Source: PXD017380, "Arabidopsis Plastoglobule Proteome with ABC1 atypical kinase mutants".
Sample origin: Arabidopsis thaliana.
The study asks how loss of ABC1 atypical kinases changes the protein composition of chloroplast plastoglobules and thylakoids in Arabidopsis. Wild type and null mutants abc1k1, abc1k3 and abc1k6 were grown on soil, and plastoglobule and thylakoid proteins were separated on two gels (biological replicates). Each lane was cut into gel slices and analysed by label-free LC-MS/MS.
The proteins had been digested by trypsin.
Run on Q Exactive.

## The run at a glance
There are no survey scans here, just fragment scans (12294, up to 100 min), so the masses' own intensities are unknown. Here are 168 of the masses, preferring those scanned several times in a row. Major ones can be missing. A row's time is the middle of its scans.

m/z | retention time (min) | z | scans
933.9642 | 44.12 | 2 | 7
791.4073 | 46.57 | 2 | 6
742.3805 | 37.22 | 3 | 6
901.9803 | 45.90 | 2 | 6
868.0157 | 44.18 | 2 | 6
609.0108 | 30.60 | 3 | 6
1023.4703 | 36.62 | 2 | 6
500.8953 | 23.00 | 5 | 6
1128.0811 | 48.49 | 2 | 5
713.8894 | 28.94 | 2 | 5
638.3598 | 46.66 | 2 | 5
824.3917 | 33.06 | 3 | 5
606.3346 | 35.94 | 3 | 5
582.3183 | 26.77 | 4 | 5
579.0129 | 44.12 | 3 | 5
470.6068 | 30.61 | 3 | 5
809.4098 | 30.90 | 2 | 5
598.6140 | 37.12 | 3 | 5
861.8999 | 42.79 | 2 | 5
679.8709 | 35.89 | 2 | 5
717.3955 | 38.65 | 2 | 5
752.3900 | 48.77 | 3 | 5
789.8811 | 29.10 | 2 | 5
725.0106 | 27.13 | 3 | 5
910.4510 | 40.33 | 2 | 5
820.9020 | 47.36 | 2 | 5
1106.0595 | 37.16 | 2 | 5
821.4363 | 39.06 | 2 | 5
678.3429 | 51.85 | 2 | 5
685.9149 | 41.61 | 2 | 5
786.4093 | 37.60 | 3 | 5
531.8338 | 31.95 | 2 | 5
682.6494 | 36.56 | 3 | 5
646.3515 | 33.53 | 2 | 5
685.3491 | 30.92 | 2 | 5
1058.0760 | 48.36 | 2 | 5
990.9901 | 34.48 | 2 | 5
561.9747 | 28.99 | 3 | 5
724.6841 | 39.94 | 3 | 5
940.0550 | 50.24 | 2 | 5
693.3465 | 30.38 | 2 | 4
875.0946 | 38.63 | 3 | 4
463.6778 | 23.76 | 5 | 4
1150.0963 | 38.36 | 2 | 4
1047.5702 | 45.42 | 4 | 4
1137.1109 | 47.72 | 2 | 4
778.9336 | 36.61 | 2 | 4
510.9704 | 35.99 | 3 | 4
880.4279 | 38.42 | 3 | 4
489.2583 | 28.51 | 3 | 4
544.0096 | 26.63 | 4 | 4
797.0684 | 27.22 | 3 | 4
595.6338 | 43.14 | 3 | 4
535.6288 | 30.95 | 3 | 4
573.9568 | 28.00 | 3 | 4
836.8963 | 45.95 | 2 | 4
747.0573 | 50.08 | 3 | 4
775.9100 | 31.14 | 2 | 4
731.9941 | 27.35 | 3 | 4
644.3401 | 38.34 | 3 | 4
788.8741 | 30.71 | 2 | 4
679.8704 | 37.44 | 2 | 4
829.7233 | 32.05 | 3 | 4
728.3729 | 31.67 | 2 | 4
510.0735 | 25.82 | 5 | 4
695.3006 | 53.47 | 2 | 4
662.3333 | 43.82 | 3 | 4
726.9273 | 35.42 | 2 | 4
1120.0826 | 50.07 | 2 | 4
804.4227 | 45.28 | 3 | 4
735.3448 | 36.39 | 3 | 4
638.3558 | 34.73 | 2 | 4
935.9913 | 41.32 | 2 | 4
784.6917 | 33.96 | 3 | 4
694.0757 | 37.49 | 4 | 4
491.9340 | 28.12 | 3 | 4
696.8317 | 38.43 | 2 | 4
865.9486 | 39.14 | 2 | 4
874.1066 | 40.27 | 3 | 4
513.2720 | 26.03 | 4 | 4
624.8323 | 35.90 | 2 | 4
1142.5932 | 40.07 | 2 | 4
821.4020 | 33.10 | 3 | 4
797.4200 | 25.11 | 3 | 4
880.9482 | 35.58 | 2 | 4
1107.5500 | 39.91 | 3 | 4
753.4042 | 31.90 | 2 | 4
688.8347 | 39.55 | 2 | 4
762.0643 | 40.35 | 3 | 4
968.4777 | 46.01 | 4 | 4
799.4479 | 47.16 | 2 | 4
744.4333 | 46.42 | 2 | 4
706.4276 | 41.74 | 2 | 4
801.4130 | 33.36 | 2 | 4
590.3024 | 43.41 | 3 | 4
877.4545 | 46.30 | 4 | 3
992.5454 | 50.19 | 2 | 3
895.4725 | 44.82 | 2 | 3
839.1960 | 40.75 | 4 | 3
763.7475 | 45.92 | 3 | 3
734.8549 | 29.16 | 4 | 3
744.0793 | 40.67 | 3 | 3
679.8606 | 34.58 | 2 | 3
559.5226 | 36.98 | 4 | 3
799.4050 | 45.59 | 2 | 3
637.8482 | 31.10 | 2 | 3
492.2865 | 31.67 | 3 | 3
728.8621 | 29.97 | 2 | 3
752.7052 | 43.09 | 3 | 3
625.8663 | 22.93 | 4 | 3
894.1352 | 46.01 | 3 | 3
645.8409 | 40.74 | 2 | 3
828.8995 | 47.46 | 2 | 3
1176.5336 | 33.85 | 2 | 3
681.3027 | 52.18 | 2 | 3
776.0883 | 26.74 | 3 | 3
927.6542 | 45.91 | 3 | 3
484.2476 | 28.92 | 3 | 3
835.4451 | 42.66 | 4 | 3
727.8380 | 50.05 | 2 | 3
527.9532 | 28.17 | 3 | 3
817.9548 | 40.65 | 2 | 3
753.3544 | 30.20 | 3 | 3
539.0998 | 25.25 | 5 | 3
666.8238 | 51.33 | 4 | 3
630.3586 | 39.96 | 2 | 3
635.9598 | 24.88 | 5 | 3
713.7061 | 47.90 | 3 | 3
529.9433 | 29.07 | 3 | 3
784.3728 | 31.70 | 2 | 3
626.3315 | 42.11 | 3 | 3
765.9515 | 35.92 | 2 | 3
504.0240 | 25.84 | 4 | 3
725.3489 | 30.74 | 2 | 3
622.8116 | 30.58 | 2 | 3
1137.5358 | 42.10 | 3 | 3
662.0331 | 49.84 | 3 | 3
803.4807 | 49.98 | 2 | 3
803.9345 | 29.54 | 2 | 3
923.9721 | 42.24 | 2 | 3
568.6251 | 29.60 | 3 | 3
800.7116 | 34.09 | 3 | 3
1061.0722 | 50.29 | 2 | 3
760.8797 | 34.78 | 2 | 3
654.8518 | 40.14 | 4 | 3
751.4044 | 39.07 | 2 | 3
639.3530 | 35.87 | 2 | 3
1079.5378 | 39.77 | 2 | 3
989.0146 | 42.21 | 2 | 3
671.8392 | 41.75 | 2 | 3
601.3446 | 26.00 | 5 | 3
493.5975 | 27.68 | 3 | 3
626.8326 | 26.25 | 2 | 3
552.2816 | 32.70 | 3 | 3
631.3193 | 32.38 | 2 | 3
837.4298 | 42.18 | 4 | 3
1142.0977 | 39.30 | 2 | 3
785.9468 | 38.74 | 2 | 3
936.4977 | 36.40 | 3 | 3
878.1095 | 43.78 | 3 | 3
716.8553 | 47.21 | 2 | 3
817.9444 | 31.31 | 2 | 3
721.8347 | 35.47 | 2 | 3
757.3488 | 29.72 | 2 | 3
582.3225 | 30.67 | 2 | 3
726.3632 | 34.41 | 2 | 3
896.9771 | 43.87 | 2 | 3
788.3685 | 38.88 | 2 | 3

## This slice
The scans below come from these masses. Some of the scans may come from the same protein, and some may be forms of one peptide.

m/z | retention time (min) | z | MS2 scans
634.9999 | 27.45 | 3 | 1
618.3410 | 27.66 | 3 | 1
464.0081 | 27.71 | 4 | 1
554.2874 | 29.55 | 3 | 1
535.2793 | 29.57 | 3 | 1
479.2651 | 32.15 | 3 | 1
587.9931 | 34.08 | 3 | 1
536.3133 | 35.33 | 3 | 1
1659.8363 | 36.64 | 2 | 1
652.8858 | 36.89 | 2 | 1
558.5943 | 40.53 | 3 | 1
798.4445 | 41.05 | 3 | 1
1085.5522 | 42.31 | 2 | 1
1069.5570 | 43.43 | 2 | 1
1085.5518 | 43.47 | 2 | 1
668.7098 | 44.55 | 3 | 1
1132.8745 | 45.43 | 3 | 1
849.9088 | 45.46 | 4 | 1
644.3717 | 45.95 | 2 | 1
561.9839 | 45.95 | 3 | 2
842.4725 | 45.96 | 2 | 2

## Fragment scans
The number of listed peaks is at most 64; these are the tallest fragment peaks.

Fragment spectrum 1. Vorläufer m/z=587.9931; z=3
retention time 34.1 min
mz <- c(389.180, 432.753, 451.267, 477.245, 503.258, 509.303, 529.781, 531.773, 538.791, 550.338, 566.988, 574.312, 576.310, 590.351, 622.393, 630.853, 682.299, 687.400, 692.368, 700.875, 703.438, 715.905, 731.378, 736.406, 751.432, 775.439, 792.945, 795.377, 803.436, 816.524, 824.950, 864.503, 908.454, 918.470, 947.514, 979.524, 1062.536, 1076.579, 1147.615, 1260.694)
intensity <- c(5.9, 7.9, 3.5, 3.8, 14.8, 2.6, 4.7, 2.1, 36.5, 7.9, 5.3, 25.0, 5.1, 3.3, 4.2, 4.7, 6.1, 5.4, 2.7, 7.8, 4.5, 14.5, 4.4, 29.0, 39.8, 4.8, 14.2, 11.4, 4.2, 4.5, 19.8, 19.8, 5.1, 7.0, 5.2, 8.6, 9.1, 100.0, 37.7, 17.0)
Likeliest peptide: IM[Oxidation]AGLLAPDKGEVYIR
Confidence: 0.99
From: Protein TRIGALACTOSYLDIACYLGLYCEROL 3, chloroplastic (TGD3, Q9AT00)
Peak assignments: 389.180 = b4+, 432.753 = y7++, 451.267 = y3+, 529.781 = y9-H2O++, 538.791 = y9++, 550.338 = y4+, 574.312 = y10++, 622.393 = b7-CH4SO+, 630.853 = y11++, 687.400 = y12++, 715.905 = y13++, 736.406 = y6+, 751.432 = y14++, 792.945 = y15-CH4SO++, 824.950 = y15++, 864.503 = y7+, 979.524 = y8+, 1076.579 = y9+, 1147.615 = y10+, 1260.694 = y11+

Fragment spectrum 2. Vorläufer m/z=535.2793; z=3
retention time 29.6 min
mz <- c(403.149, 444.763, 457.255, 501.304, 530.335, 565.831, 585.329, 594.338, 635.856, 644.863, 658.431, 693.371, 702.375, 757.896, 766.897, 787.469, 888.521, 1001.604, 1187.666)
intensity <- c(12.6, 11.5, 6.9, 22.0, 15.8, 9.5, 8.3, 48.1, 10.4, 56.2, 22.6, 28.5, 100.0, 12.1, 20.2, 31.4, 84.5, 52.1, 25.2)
Likeliest peptide: AEDTGELTEKEIIR
Confidence: 0.99
From: Protein MET1, chloroplastic (MET1, Q94BS2)
Peak assignments: 403.149 = internal EDTG, 444.763 = y7++, 501.304 = y8++, 530.335 = y4+, 565.831 = y9++, 585.329 = y10-H2O++, 594.338 = y10++, 635.856 = y11-H2O++, 644.863 = y11++, 658.431 = y5+, 693.371 = y12-H2O++, 702.375 = y12++, 757.896 = y13-H2O++, 766.897 = y13++, 787.469 = y6+, 888.521 = y7+, 1001.604 = y8+, 1187.666 = y10+

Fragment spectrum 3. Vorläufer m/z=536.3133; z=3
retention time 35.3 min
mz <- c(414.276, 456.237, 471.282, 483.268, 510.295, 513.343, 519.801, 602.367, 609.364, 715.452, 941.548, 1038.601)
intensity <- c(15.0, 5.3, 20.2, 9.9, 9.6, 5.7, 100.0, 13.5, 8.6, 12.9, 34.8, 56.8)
Likeliest peptide: LQDVIPPEIGELKR
Confidence: 0.90
From: Leucine-rich repeat (LRR) family protein (MFB13.23, F4K217)
Peak assignments: 471.282 = y8++, 519.801 = y9++, 602.367 = y5+, 715.452 = y6+, 941.548 = y8+, 1038.601 = y9+

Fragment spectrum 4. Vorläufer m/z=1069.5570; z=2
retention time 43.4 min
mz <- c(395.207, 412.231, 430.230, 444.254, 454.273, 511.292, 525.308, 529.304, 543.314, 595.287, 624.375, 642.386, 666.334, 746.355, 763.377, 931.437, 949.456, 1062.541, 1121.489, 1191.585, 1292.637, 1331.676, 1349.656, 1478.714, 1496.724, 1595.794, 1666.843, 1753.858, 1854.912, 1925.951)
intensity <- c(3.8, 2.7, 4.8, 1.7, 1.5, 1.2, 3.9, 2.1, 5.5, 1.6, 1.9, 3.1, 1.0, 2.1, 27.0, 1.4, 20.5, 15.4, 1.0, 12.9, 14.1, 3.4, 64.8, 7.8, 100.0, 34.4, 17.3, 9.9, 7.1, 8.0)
Likeliest peptide: VIATSAVFGTEIWPAAEYGR
Confidence: 0.99
From: Protein MET1, chloroplastic (MET1, Q94BS2)
Peak assignments: 395.207 = y3+, 454.273 = b5-H2O+, 525.308 = b6-H2O+, 543.314 = b6+, 595.287 = y5+, 624.375 = b7-H2O+, 642.386 = b7+, 746.355 = y7-NH3+, 763.377 = y7+, 949.456 = y8+, 1062.541 = y9+, 1191.585 = y10+, 1292.637 = y11+, 1349.656 = y12+, 1478.714 = y13-H2O+, 1496.724 = y13+, 1595.794 = y14+, 1666.843 = y15+, 1753.858 = y16+, 1854.912 = y17+, 1925.951 = y18+

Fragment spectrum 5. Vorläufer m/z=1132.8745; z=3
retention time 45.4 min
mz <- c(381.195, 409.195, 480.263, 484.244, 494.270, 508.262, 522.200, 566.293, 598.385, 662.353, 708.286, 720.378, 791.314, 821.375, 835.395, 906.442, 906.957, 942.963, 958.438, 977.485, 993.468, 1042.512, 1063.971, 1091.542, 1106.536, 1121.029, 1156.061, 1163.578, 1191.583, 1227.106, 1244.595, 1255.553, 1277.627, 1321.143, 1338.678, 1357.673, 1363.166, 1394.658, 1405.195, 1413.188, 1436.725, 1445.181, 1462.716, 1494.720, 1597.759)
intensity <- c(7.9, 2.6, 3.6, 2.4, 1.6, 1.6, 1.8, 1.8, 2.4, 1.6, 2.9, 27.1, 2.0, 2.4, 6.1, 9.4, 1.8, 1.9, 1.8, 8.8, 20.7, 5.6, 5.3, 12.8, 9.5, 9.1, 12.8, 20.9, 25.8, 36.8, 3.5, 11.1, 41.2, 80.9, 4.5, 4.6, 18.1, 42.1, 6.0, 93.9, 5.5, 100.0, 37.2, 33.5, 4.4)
Likeliest peptide: GFGFVTM[Oxidation]STAAEVEAAAQQFNGYEFEGRPLR
Confidence: 0.90
From: 29 kDa ribonucleoprotein, chloroplastic (CP29A, Q43349)
Peak assignments: 381.195 = a4+, 409.195 = b4+, 480.263 = a5+, 508.262 = b5+, 598.385 = y5+, 906.442 = y15++, 977.485 = y17++, 1091.542 = y19++, 1156.061 = y20++, 1191.583 = y21++, 1227.106 = y22++, 1277.627 = y23++, 1321.143 = y24++, 1394.658 = y25++, 1413.188 = y26-CH4SO++, 1445.181 = y26++, 1462.716 = y27-CH4SO++, 1494.720 = y27++

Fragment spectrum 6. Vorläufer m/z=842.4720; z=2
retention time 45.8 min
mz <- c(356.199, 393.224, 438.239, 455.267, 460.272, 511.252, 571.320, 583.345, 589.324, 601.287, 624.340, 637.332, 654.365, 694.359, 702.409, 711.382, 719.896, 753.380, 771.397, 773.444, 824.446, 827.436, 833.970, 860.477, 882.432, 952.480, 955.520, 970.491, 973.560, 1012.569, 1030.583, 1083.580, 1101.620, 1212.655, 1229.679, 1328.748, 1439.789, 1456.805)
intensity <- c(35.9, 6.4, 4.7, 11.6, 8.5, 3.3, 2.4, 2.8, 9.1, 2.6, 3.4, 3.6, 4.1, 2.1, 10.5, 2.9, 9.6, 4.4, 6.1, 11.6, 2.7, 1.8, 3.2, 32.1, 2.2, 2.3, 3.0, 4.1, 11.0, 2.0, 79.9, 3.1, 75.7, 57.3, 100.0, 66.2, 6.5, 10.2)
Likeliest peptide: LNQVQAGLSALEEALK
Confidence: 0.99
From: Protein MET1, chloroplastic (MET1, Q94BS2)
Peak assignments: 438.239 = b4-NH3+, 455.267 = b4+, 589.324 = y5+, 637.332 = b6-NH3+, 654.365 = b6+, 694.359 = b7-NH3+, 702.409 = y6+, 711.382 = b7+, 719.896 = y14-H2O++, 773.444 = y7+, 860.477 = y8+, 973.560 = y9+, 1012.569 = y10-H2O+, 1030.583 = y10+, 1101.620 = y11+, 1212.655 = y12-NH3+, 1229.679 = y12+, 1328.748 = y13+, 1439.789 = y14-NH3+, 1456.805 = y14+

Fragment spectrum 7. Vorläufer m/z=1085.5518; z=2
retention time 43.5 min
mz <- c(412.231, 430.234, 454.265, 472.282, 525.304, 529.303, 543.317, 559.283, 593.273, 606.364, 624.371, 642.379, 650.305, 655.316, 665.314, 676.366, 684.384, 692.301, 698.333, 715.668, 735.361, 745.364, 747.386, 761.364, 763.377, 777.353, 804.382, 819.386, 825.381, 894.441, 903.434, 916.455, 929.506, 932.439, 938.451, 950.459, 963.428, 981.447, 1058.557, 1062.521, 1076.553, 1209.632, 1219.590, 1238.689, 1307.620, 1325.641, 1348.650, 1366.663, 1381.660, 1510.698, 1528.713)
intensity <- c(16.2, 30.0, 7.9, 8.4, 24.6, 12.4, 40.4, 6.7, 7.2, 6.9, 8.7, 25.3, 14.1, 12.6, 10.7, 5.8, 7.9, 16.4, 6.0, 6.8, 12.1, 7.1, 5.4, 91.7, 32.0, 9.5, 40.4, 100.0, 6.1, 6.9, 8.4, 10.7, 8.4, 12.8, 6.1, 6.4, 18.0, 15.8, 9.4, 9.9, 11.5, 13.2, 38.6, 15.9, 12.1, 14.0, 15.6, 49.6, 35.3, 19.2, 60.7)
Likeliest peptide: VIATSAVFGTEIW[Dioxidation]PAAEYGR
Confidence: 0.40
From: Protein MET1, chloroplastic (MET1, Q94BS2), if the peptide is right
Peak assignments: 454.265 = b5-H2O+, 472.282 = b5+, 525.304 = b6-H2O+, 543.317 = b6+, 624.371 = b7-H2O+, 642.379 = b7+, 745.364 = y7-H2O+, 763.377 = y7+, 929.506 = b10-H2O+, 963.428 = y8-H2O+, 981.447 = y8+, 1058.557 = b11-H2O+, 1076.553 = b11+, 1381.660 = y12+, 1510.698 = y13-H2O+, 1528.713 = y13+

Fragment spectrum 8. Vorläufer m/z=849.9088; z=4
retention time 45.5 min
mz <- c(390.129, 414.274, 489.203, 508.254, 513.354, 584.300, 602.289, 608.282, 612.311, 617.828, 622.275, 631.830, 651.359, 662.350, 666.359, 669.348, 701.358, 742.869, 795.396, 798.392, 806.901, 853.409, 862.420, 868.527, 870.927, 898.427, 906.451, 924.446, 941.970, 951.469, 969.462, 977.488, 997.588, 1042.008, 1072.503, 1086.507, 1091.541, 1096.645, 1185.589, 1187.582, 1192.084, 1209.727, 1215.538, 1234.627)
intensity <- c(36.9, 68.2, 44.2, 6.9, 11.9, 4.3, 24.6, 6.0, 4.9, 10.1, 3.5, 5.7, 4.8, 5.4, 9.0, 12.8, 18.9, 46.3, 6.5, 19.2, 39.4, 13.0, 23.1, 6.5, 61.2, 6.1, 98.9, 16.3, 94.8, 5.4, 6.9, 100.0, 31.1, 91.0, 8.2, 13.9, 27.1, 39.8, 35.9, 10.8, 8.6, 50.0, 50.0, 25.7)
Same neutral mass as scan 5, in a different charge state and at about the same time. The peaks in common include that scan's b5+, y15++, y17++ and y19++.
Likeliest peptide: GFGFVTM[Oxidation]STAAEVEAAAQQFNGYEFEGRPLR
Confidence: 0.90
From: 29 kDa ribonucleoprotein, chloroplastic (CP29A, Q43349)
Peak assignments: 508.254 = b5+, 612.311 = y10++, 742.869 = y12++, 798.392 = y13-NH3++, 806.901 = y13++, 862.420 = y14-NH3++, 870.927 = y14++, 906.451 = y15++, 941.970 = y16++, 977.488 = y17++, 1042.008 = y18++, 1086.507 = b11+, 1091.541 = y19++, 1215.538 = b12+

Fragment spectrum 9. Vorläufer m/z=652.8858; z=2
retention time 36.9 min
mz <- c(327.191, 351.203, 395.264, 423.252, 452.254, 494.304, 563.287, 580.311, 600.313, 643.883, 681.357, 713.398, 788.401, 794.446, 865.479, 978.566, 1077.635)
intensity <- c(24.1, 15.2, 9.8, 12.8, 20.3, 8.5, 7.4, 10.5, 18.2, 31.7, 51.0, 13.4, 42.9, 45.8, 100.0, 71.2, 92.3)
Likeliest peptide: QVVIAITQTFGK
Confidence: 0.99
From: Translocase of chloroplast 33, chloroplastic (TOC33, O23680)
Peak assignments: 351.203 = y3+, 452.254 = y4+, 494.304 = b5-NH3+, 563.287 = y5-NH3+, 580.311 = y5+, 643.883 = precursor-H2O++, 681.357 = y6+, 794.446 = y7+, 865.479 = y8+, 978.566 = y9+, 1077.635 = y10+

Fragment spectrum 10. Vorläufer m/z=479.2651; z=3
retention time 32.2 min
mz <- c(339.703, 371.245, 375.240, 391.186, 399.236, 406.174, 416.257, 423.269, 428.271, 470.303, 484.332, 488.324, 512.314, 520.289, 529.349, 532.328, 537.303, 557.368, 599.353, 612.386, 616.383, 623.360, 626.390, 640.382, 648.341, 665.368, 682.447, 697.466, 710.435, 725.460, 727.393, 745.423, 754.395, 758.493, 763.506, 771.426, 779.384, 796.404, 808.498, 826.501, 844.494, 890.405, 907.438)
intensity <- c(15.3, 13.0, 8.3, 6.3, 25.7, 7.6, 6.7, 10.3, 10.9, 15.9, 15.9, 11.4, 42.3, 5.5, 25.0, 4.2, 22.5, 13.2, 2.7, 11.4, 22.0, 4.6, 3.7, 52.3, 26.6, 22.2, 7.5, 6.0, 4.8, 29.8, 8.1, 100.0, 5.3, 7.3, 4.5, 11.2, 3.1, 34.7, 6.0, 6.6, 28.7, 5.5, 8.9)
Likeliest peptide: LREIQMQNYLK
Confidence: 0.99
From: Protein MET1, chloroplastic (MET1, Q94BS2)
Peak assignments: 371.245 = a3+, 399.236 = b3+, 406.174 = internal QNY, 423.269 = y3+, 512.314 = b4+, 537.303 = y4+, 612.386 = a5+, 623.360 = b5-NH3+, 640.382 = b5+, 648.341 = y5-NH3+, 665.368 = y5+, 754.395 = b6-NH3+, 771.426 = b6+, 779.384 = y6-NH3+, 796.404 = y6+, 907.438 = y7-NH3+

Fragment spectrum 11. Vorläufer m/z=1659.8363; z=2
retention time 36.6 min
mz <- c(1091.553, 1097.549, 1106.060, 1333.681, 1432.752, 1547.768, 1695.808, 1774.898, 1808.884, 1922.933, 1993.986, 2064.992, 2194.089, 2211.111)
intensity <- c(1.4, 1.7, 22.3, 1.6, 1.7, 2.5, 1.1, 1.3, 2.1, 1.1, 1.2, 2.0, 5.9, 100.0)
Likeliest peptide: LGEHNIDVLEGNEQFINAAKIITHPNFNGN
Confidence: 0.60
From: Trypsin (P00761, Sus scrofa), a common contaminant, if the peptide is right
Peak assignments: 1091.553 = y20-NH3++, 1695.808 = b15+, 1808.884 = b16+, 1922.933 = b17+, 1993.986 = b18+, 2064.992 = b19+

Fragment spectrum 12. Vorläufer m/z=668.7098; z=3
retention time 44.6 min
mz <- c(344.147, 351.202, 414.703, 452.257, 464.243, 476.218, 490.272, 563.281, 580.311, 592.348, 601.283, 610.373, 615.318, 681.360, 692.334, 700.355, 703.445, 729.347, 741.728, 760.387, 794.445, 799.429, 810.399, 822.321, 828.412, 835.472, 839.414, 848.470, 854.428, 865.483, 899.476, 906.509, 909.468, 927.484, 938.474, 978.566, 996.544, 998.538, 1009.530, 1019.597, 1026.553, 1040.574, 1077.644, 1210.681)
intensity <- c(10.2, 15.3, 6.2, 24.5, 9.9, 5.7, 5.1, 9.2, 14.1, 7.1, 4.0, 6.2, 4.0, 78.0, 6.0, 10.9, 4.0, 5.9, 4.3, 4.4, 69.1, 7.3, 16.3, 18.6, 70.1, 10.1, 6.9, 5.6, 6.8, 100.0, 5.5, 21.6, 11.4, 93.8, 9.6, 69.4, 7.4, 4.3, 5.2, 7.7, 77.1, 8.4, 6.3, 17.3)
Compared with scan 9, the neutral mass is about 699.35 Da heavier. Shared peaks include that scan's y3+, y4+, y5+, y6+, y7+, y8+, y9+ and y10+.
Likeliest peptide: VDELDKQVVIAITQTFGK
Confidence: 0.99
From: Translocase of chloroplast 33, chloroplastic (TOC33, O23680)
Peak assignments: 344.147 = b3+, 351.202 = y3+, 452.257 = y4+, 464.243 = b8++, 563.281 = y5-NH3+, 580.311 = y5+, 681.360 = y6+, 700.355 = b6+, 794.445 = y7+, 810.399 = b7-H2O+, 828.412 = b7+, 865.483 = y8+, 909.468 = b8-H2O+, 927.484 = b8+, 978.566 = y9+, 1009.530 = b9-NH3+, 1026.553 = b9+, 1077.644 = y10+, 1210.681 = b11+

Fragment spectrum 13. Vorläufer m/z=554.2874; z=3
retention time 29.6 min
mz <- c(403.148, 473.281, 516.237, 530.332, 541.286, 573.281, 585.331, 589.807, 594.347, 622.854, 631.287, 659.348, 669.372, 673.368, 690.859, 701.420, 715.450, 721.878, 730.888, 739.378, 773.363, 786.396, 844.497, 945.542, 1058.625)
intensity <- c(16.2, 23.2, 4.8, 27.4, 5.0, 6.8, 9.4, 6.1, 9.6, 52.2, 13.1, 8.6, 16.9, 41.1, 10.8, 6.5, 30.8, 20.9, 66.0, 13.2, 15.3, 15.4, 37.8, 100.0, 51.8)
Relative to scan 2, the neutral mass is about 57.02 Da heavier. Recurring here: that scan's y4+. Shifted by that mass, divided by the ion's charge: that scan's y5+ to 715.450, y6+ to 844.497, y7+ to 945.542, y8+ to 1058.625, y10++ to 622.854.
Likeliest peptide: AEDTGELTEK[Carbamidomethyl]EIIR
Confidence: 0.75
From: Protein MET1, chloroplastic (MET1, Q94BS2), if the peptide is right
Peak assignments: 403.148 = internal EDTG, 530.332 = y4+, 585.331 = y9-H2O++, 622.854 = y10++, 673.368 = y11++, 715.450 = y5+, 721.878 = y12-H2O++, 730.888 = y12++, 786.396 = y13-H2O++, 844.497 = y6+, 945.542 = y7+, 1058.625 = y8+

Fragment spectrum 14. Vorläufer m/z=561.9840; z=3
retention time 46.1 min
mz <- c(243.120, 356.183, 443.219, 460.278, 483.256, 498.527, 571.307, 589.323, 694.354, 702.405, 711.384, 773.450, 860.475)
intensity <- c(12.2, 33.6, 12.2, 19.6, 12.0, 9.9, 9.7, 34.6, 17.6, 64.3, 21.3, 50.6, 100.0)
Same neutral mass as scan 6, in a different charge state and at about the same time. The peaks in common include scan 6's b7+, y5+, y6+, y7+ and y8+.
Likeliest peptide: LNQVQAGLSALEEALK
Confidence: 0.90
From: Protein MET1, chloroplastic (MET1, Q94BS2)
Peak assignments: 443.219 = internal ALEE, 460.278 = y4+, 571.307 = y5-H2O+, 589.323 = y5+, 694.354 = b7-NH3+, 702.405 = y6+, 711.384 = b7+, 773.450 = y7+, 860.475 = y8+

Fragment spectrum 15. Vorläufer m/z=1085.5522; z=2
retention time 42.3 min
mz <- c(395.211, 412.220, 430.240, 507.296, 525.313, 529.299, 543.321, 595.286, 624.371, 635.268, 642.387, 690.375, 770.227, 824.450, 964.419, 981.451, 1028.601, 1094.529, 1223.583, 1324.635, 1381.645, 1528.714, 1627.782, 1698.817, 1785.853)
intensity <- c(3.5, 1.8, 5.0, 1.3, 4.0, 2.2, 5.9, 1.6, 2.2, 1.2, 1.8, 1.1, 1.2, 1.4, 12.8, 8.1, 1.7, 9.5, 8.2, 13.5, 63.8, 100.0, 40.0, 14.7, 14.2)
Compared with scan 4, this peptide measures about 31.99 Da heavier. Shared peaks include scan 4's b6+, b7+, y3+ and y5+. Shifted by that mass: scan 4's y8+ to 981.451, y9+ to 1094.529, y10+ to 1223.583, y11+ to 1324.635, y12+ to 1381.645.
Likeliest peptide: VIATSAVFGTEIW[Dioxidation]PAAEYGR
Confidence: 0.85
From: Protein MET1, chloroplastic (MET1, Q94BS2)
Peak assignments: 395.211 = y3+, 525.313 = b6-H2O+, 543.321 = b6+, 595.286 = y5+, 624.371 = b7-H2O+, 642.387 = b7+, 964.419 = y8-NH3+, 981.451 = y8+, 1094.529 = y9+, 1223.583 = y10+, 1324.635 = y11+, 1381.645 = y12+, 1528.714 = y13+, 1627.782 = y14+, 1698.817 = y15+, 1785.853 = y16+

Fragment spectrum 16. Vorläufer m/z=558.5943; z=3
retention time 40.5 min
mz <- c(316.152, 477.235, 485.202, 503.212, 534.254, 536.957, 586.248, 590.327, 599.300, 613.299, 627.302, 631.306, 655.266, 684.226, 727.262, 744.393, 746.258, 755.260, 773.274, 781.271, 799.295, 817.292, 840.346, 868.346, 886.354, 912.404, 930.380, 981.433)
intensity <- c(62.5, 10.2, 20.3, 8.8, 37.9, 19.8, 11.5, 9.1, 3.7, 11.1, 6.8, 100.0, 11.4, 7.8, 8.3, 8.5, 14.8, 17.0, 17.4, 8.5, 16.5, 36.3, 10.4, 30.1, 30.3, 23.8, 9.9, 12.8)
Likeliest peptide: DGGTYIDAILPGGSADK, carrying an aluminium ion in place of three protons (+23.958 Da) at an undetermined site
Confidence: 0.40
From: Protein MET1, chloroplastic (MET1, Q94BS2), if the peptide is right
Peak assignments: 316.152 = y7++, 477.235 = y5+, 485.202 = internal PGGSAD, 534.254 = y6+, 613.299 = y7-H2O+, 631.306 = y7+, 744.393 = y8+, 746.258 = b7+, 799.295 = b8-H2O+, 817.292 = b8+, 930.380 = b9+

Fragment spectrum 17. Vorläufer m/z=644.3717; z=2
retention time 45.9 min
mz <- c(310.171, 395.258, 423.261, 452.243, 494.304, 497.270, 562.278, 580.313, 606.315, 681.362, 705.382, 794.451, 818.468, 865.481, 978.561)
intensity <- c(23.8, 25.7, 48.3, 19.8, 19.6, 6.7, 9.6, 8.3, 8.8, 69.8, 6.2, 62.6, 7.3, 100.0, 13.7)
Against scan 9, the neutral mass is about 17.03 Da lighter. Shared peaks include scan 9's y4+, y5+, y6+, y7+, y8+ and y9+.
Likeliest peptide: [Gln->pyro-Glu]-QVVIAITQTFGK
Confidence: 0.99
From: Translocase of chloroplast 33, chloroplastic (TOC33, O23680)
Peak assignments: 310.171 = b3+, 423.261 = b4+, 452.243 = y4+, 494.304 = b5+, 580.313 = y5+, 681.362 = y6+, 794.451 = y7+, 818.468 = b8-H2O+, 865.481 = y8+, 978.561 = y9+

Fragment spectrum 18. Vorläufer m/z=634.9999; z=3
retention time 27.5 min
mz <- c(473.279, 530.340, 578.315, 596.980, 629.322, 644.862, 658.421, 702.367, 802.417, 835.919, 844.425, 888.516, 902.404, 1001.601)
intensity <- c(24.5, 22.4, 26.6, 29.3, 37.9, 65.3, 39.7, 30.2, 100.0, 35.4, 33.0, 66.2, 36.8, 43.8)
Against scan 2, the neutral mass is about 299.16 Da heavier. The peaks in common include scan 2's y4+, y5+, y7+, y8+, y11++ and y12++.
Likeliest peptide: NGKAEDTGELTEKEIIR
Confidence: 0.90
From: Protein MET1, chloroplastic (MET1, Q94BS2)
Peak assignments: 530.340 = y4+, 596.980 = y16+++, 629.322 = precursor-NH3+++, 644.862 = y11++, 658.421 = y5+, 702.367 = y12++, 802.417 = y14++, 888.516 = y7+, 1001.601 = y8+

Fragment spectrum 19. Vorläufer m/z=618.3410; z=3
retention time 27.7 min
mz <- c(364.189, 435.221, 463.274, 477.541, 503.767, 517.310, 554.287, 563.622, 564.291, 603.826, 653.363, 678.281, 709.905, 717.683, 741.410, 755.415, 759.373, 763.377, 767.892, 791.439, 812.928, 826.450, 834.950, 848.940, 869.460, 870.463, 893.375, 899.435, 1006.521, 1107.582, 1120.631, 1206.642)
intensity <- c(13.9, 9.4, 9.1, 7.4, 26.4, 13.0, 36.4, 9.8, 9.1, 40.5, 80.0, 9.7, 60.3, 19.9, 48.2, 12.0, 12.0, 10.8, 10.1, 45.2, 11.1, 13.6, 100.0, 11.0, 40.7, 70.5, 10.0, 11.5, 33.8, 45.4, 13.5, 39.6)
Likeliest peptide: IASYLVVTHQHSTIQR
Confidence: 0.99
From: Protein TRIGALACTOSYLDIACYLGLYCEROL 3, chloroplastic (TGD3, Q9AT00)
Peak assignments: 364.189 = internal SYL, 435.221 = b4+, 503.767 = y8++, 517.310 = y4+, 554.287 = y9++, 603.826 = y10++, 653.363 = y11++, 709.905 = y12++, 741.410 = y6+, 791.439 = y13++, 826.450 = y14-NH3++, 834.950 = y14++, 869.460 = y7+, 870.463 = y15++, 1006.521 = y8+, 1107.582 = y9+, 1206.642 = y10+

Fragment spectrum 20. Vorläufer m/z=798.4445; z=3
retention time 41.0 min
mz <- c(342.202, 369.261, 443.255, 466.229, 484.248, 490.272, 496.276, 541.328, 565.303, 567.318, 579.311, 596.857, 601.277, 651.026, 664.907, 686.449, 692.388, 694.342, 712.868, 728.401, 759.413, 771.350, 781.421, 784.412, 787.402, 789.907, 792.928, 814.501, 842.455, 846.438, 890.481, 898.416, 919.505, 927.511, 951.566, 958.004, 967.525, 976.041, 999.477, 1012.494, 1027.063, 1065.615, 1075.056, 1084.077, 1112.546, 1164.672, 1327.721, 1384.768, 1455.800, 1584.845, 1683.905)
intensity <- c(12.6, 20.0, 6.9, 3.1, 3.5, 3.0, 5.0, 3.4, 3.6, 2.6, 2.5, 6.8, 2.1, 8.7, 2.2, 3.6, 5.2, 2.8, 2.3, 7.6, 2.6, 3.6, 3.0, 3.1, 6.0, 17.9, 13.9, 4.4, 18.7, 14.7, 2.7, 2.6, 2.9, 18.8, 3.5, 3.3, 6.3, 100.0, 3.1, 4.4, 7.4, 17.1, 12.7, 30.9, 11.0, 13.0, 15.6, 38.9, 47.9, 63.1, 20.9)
Likeliest peptide: IIDTPGLVEAGYVNHQALELIK
Confidence: 0.99
From: Translocase of chloroplast 33, chloroplastic (TOC33, O23680)
Peak assignments: 342.202 = b3+, 443.255 = b4+, 496.276 = internal PGLVE, 567.318 = internal PGLVEA, 579.311 = b6-H2O+, 686.449 = y6+, 692.388 = b7-H2O+, 728.401 = y13++, 784.412 = y14-NH3++, 792.928 = y14++, 814.501 = y7+, 842.455 = y15++, 890.481 = y16-NH3++, 927.511 = y17++, 951.566 = y8+, 967.525 = y18-NH3++, 976.041 = y18++, 1065.615 = y9+, 1075.056 = y20-H2O++, 1084.077 = y20++, 1164.672 = y10+, 1327.721 = y11+, 1384.768 = y12+, 1455.800 = y13+, 1584.845 = y14+, 1683.905 = y15+

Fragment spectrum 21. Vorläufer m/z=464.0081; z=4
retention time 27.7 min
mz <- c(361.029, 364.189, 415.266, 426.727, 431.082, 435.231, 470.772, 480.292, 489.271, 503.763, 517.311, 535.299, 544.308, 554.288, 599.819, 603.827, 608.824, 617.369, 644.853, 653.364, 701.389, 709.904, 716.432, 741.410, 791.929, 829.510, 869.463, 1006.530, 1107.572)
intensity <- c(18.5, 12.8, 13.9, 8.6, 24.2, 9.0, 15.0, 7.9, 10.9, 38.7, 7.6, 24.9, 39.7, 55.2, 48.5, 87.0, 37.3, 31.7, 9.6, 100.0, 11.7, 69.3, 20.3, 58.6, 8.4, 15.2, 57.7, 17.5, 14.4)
Same neutral mass as scan 19, in a different charge state and at about the same time. Shared peaks include that scan's y7+, y8+, y8++, y9+, y9++, y10++, y11++ and y12++.
Likeliest peptide: IASYLVVTHQHSTIQR
Confidence: 0.99
From: Protein TRIGALACTOSYLDIACYLGLYCEROL 3, chloroplastic (TGD3, Q9AT00)
Peak assignments: 364.189 = internal SYL, 426.727 = y7-NH3++, 435.231 = b4+, 503.763 = y8++, 517.311 = y4+, 554.288 = y9++, 603.827 = y10++, 644.853 = y11-NH3++, 653.364 = y11++, 701.389 = y12-NH3++, 709.904 = y12++, 741.410 = y6+, 869.463 = y7+, 1006.530 = y8+, 1107.572 = y9+

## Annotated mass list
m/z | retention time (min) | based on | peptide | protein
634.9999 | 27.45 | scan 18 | NGKAEDTGELTEKEIIR | MET1
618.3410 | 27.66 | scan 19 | IASYLVVTHQHSTIQR | TGD3
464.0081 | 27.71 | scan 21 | IASYLVVTHQHSTIQR | TGD3
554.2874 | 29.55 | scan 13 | AEDTGELTEK[Carbamidomethyl]EIIR (uncertain) | MET1, if the peptide is right
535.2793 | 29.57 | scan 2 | AEDTGELTEKEIIR | MET1
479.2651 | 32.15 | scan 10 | LREIQMQNYLK | MET1
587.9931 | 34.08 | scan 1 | IM[Oxidation]AGLLAPDKGEVYIR | TGD3
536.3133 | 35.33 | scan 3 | LQDVIPPEIGELKR | MFB13.23
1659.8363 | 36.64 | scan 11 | LGEHNIDVLEGNEQFINAAKIITHPNFNGN (uncertain) | Trypsin (P00761) of Sus scrofa, a contaminant, if the peptide is right
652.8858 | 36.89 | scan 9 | QVVIAITQTFGK | TOC33
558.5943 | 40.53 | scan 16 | DGGTYIDAILPGGSADK with an aluminium ion in place of three protons (+23.958 Da) (unlocalised) (only a guess) | MET1, if the peptide is right
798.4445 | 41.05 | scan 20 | IIDTPGLVEAGYVNHQALELIK | TOC33
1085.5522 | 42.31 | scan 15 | VIATSAVFGTEIW[Dioxidation]PAAEYGR | MET1
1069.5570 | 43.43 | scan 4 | VIATSAVFGTEIWPAAEYGR | MET1
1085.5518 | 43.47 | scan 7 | VIATSAVFGTEIW[Dioxidation]PAAEYGR (only a guess) | MET1, if the peptide is right
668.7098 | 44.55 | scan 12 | VDELDKQVVIAITQTFGK | TOC33
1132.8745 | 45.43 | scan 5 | GFGFVTM[Oxidation]STAAEVEAAAQQFNGYEFEGRPLR | CP29A
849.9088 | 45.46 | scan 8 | GFGFVTM[Oxidation]STAAEVEAAAQQFNGYEFEGRPLR | CP29A
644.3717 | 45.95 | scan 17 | [Gln->pyro-Glu]-QVVIAITQTFGK | TOC33
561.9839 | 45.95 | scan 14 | LNQVQAGLSALEEALK | MET1
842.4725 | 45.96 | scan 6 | LNQVQAGLSALEEALK | MET1

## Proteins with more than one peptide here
- Scans 1, 19 and 21: 2 peptides of Protein TRIGALACTOSYLDIACYLGLYCEROL 3, chloroplastic (TGD3, Q9AT00). These scans cover residues 129-144 and 286-301 of its 345 residues.
- Scans 2, 4, 6, 10, 14, 15 and 18: 5 peptides of Protein MET1, chloroplastic (MET1, Q94BS2). These scans cover residues 132-151, 171-187, 199-209 and 267-282 of its 335 residues. Scans 7, 13 and 16 may belong here too.
- Scans 9, 12, 17 and 20: 3 peptides of Translocase of chloroplast 33, chloroplastic (TOC33, O23680). These scans cover residues 88-109 and 131-148 of its 297 residues.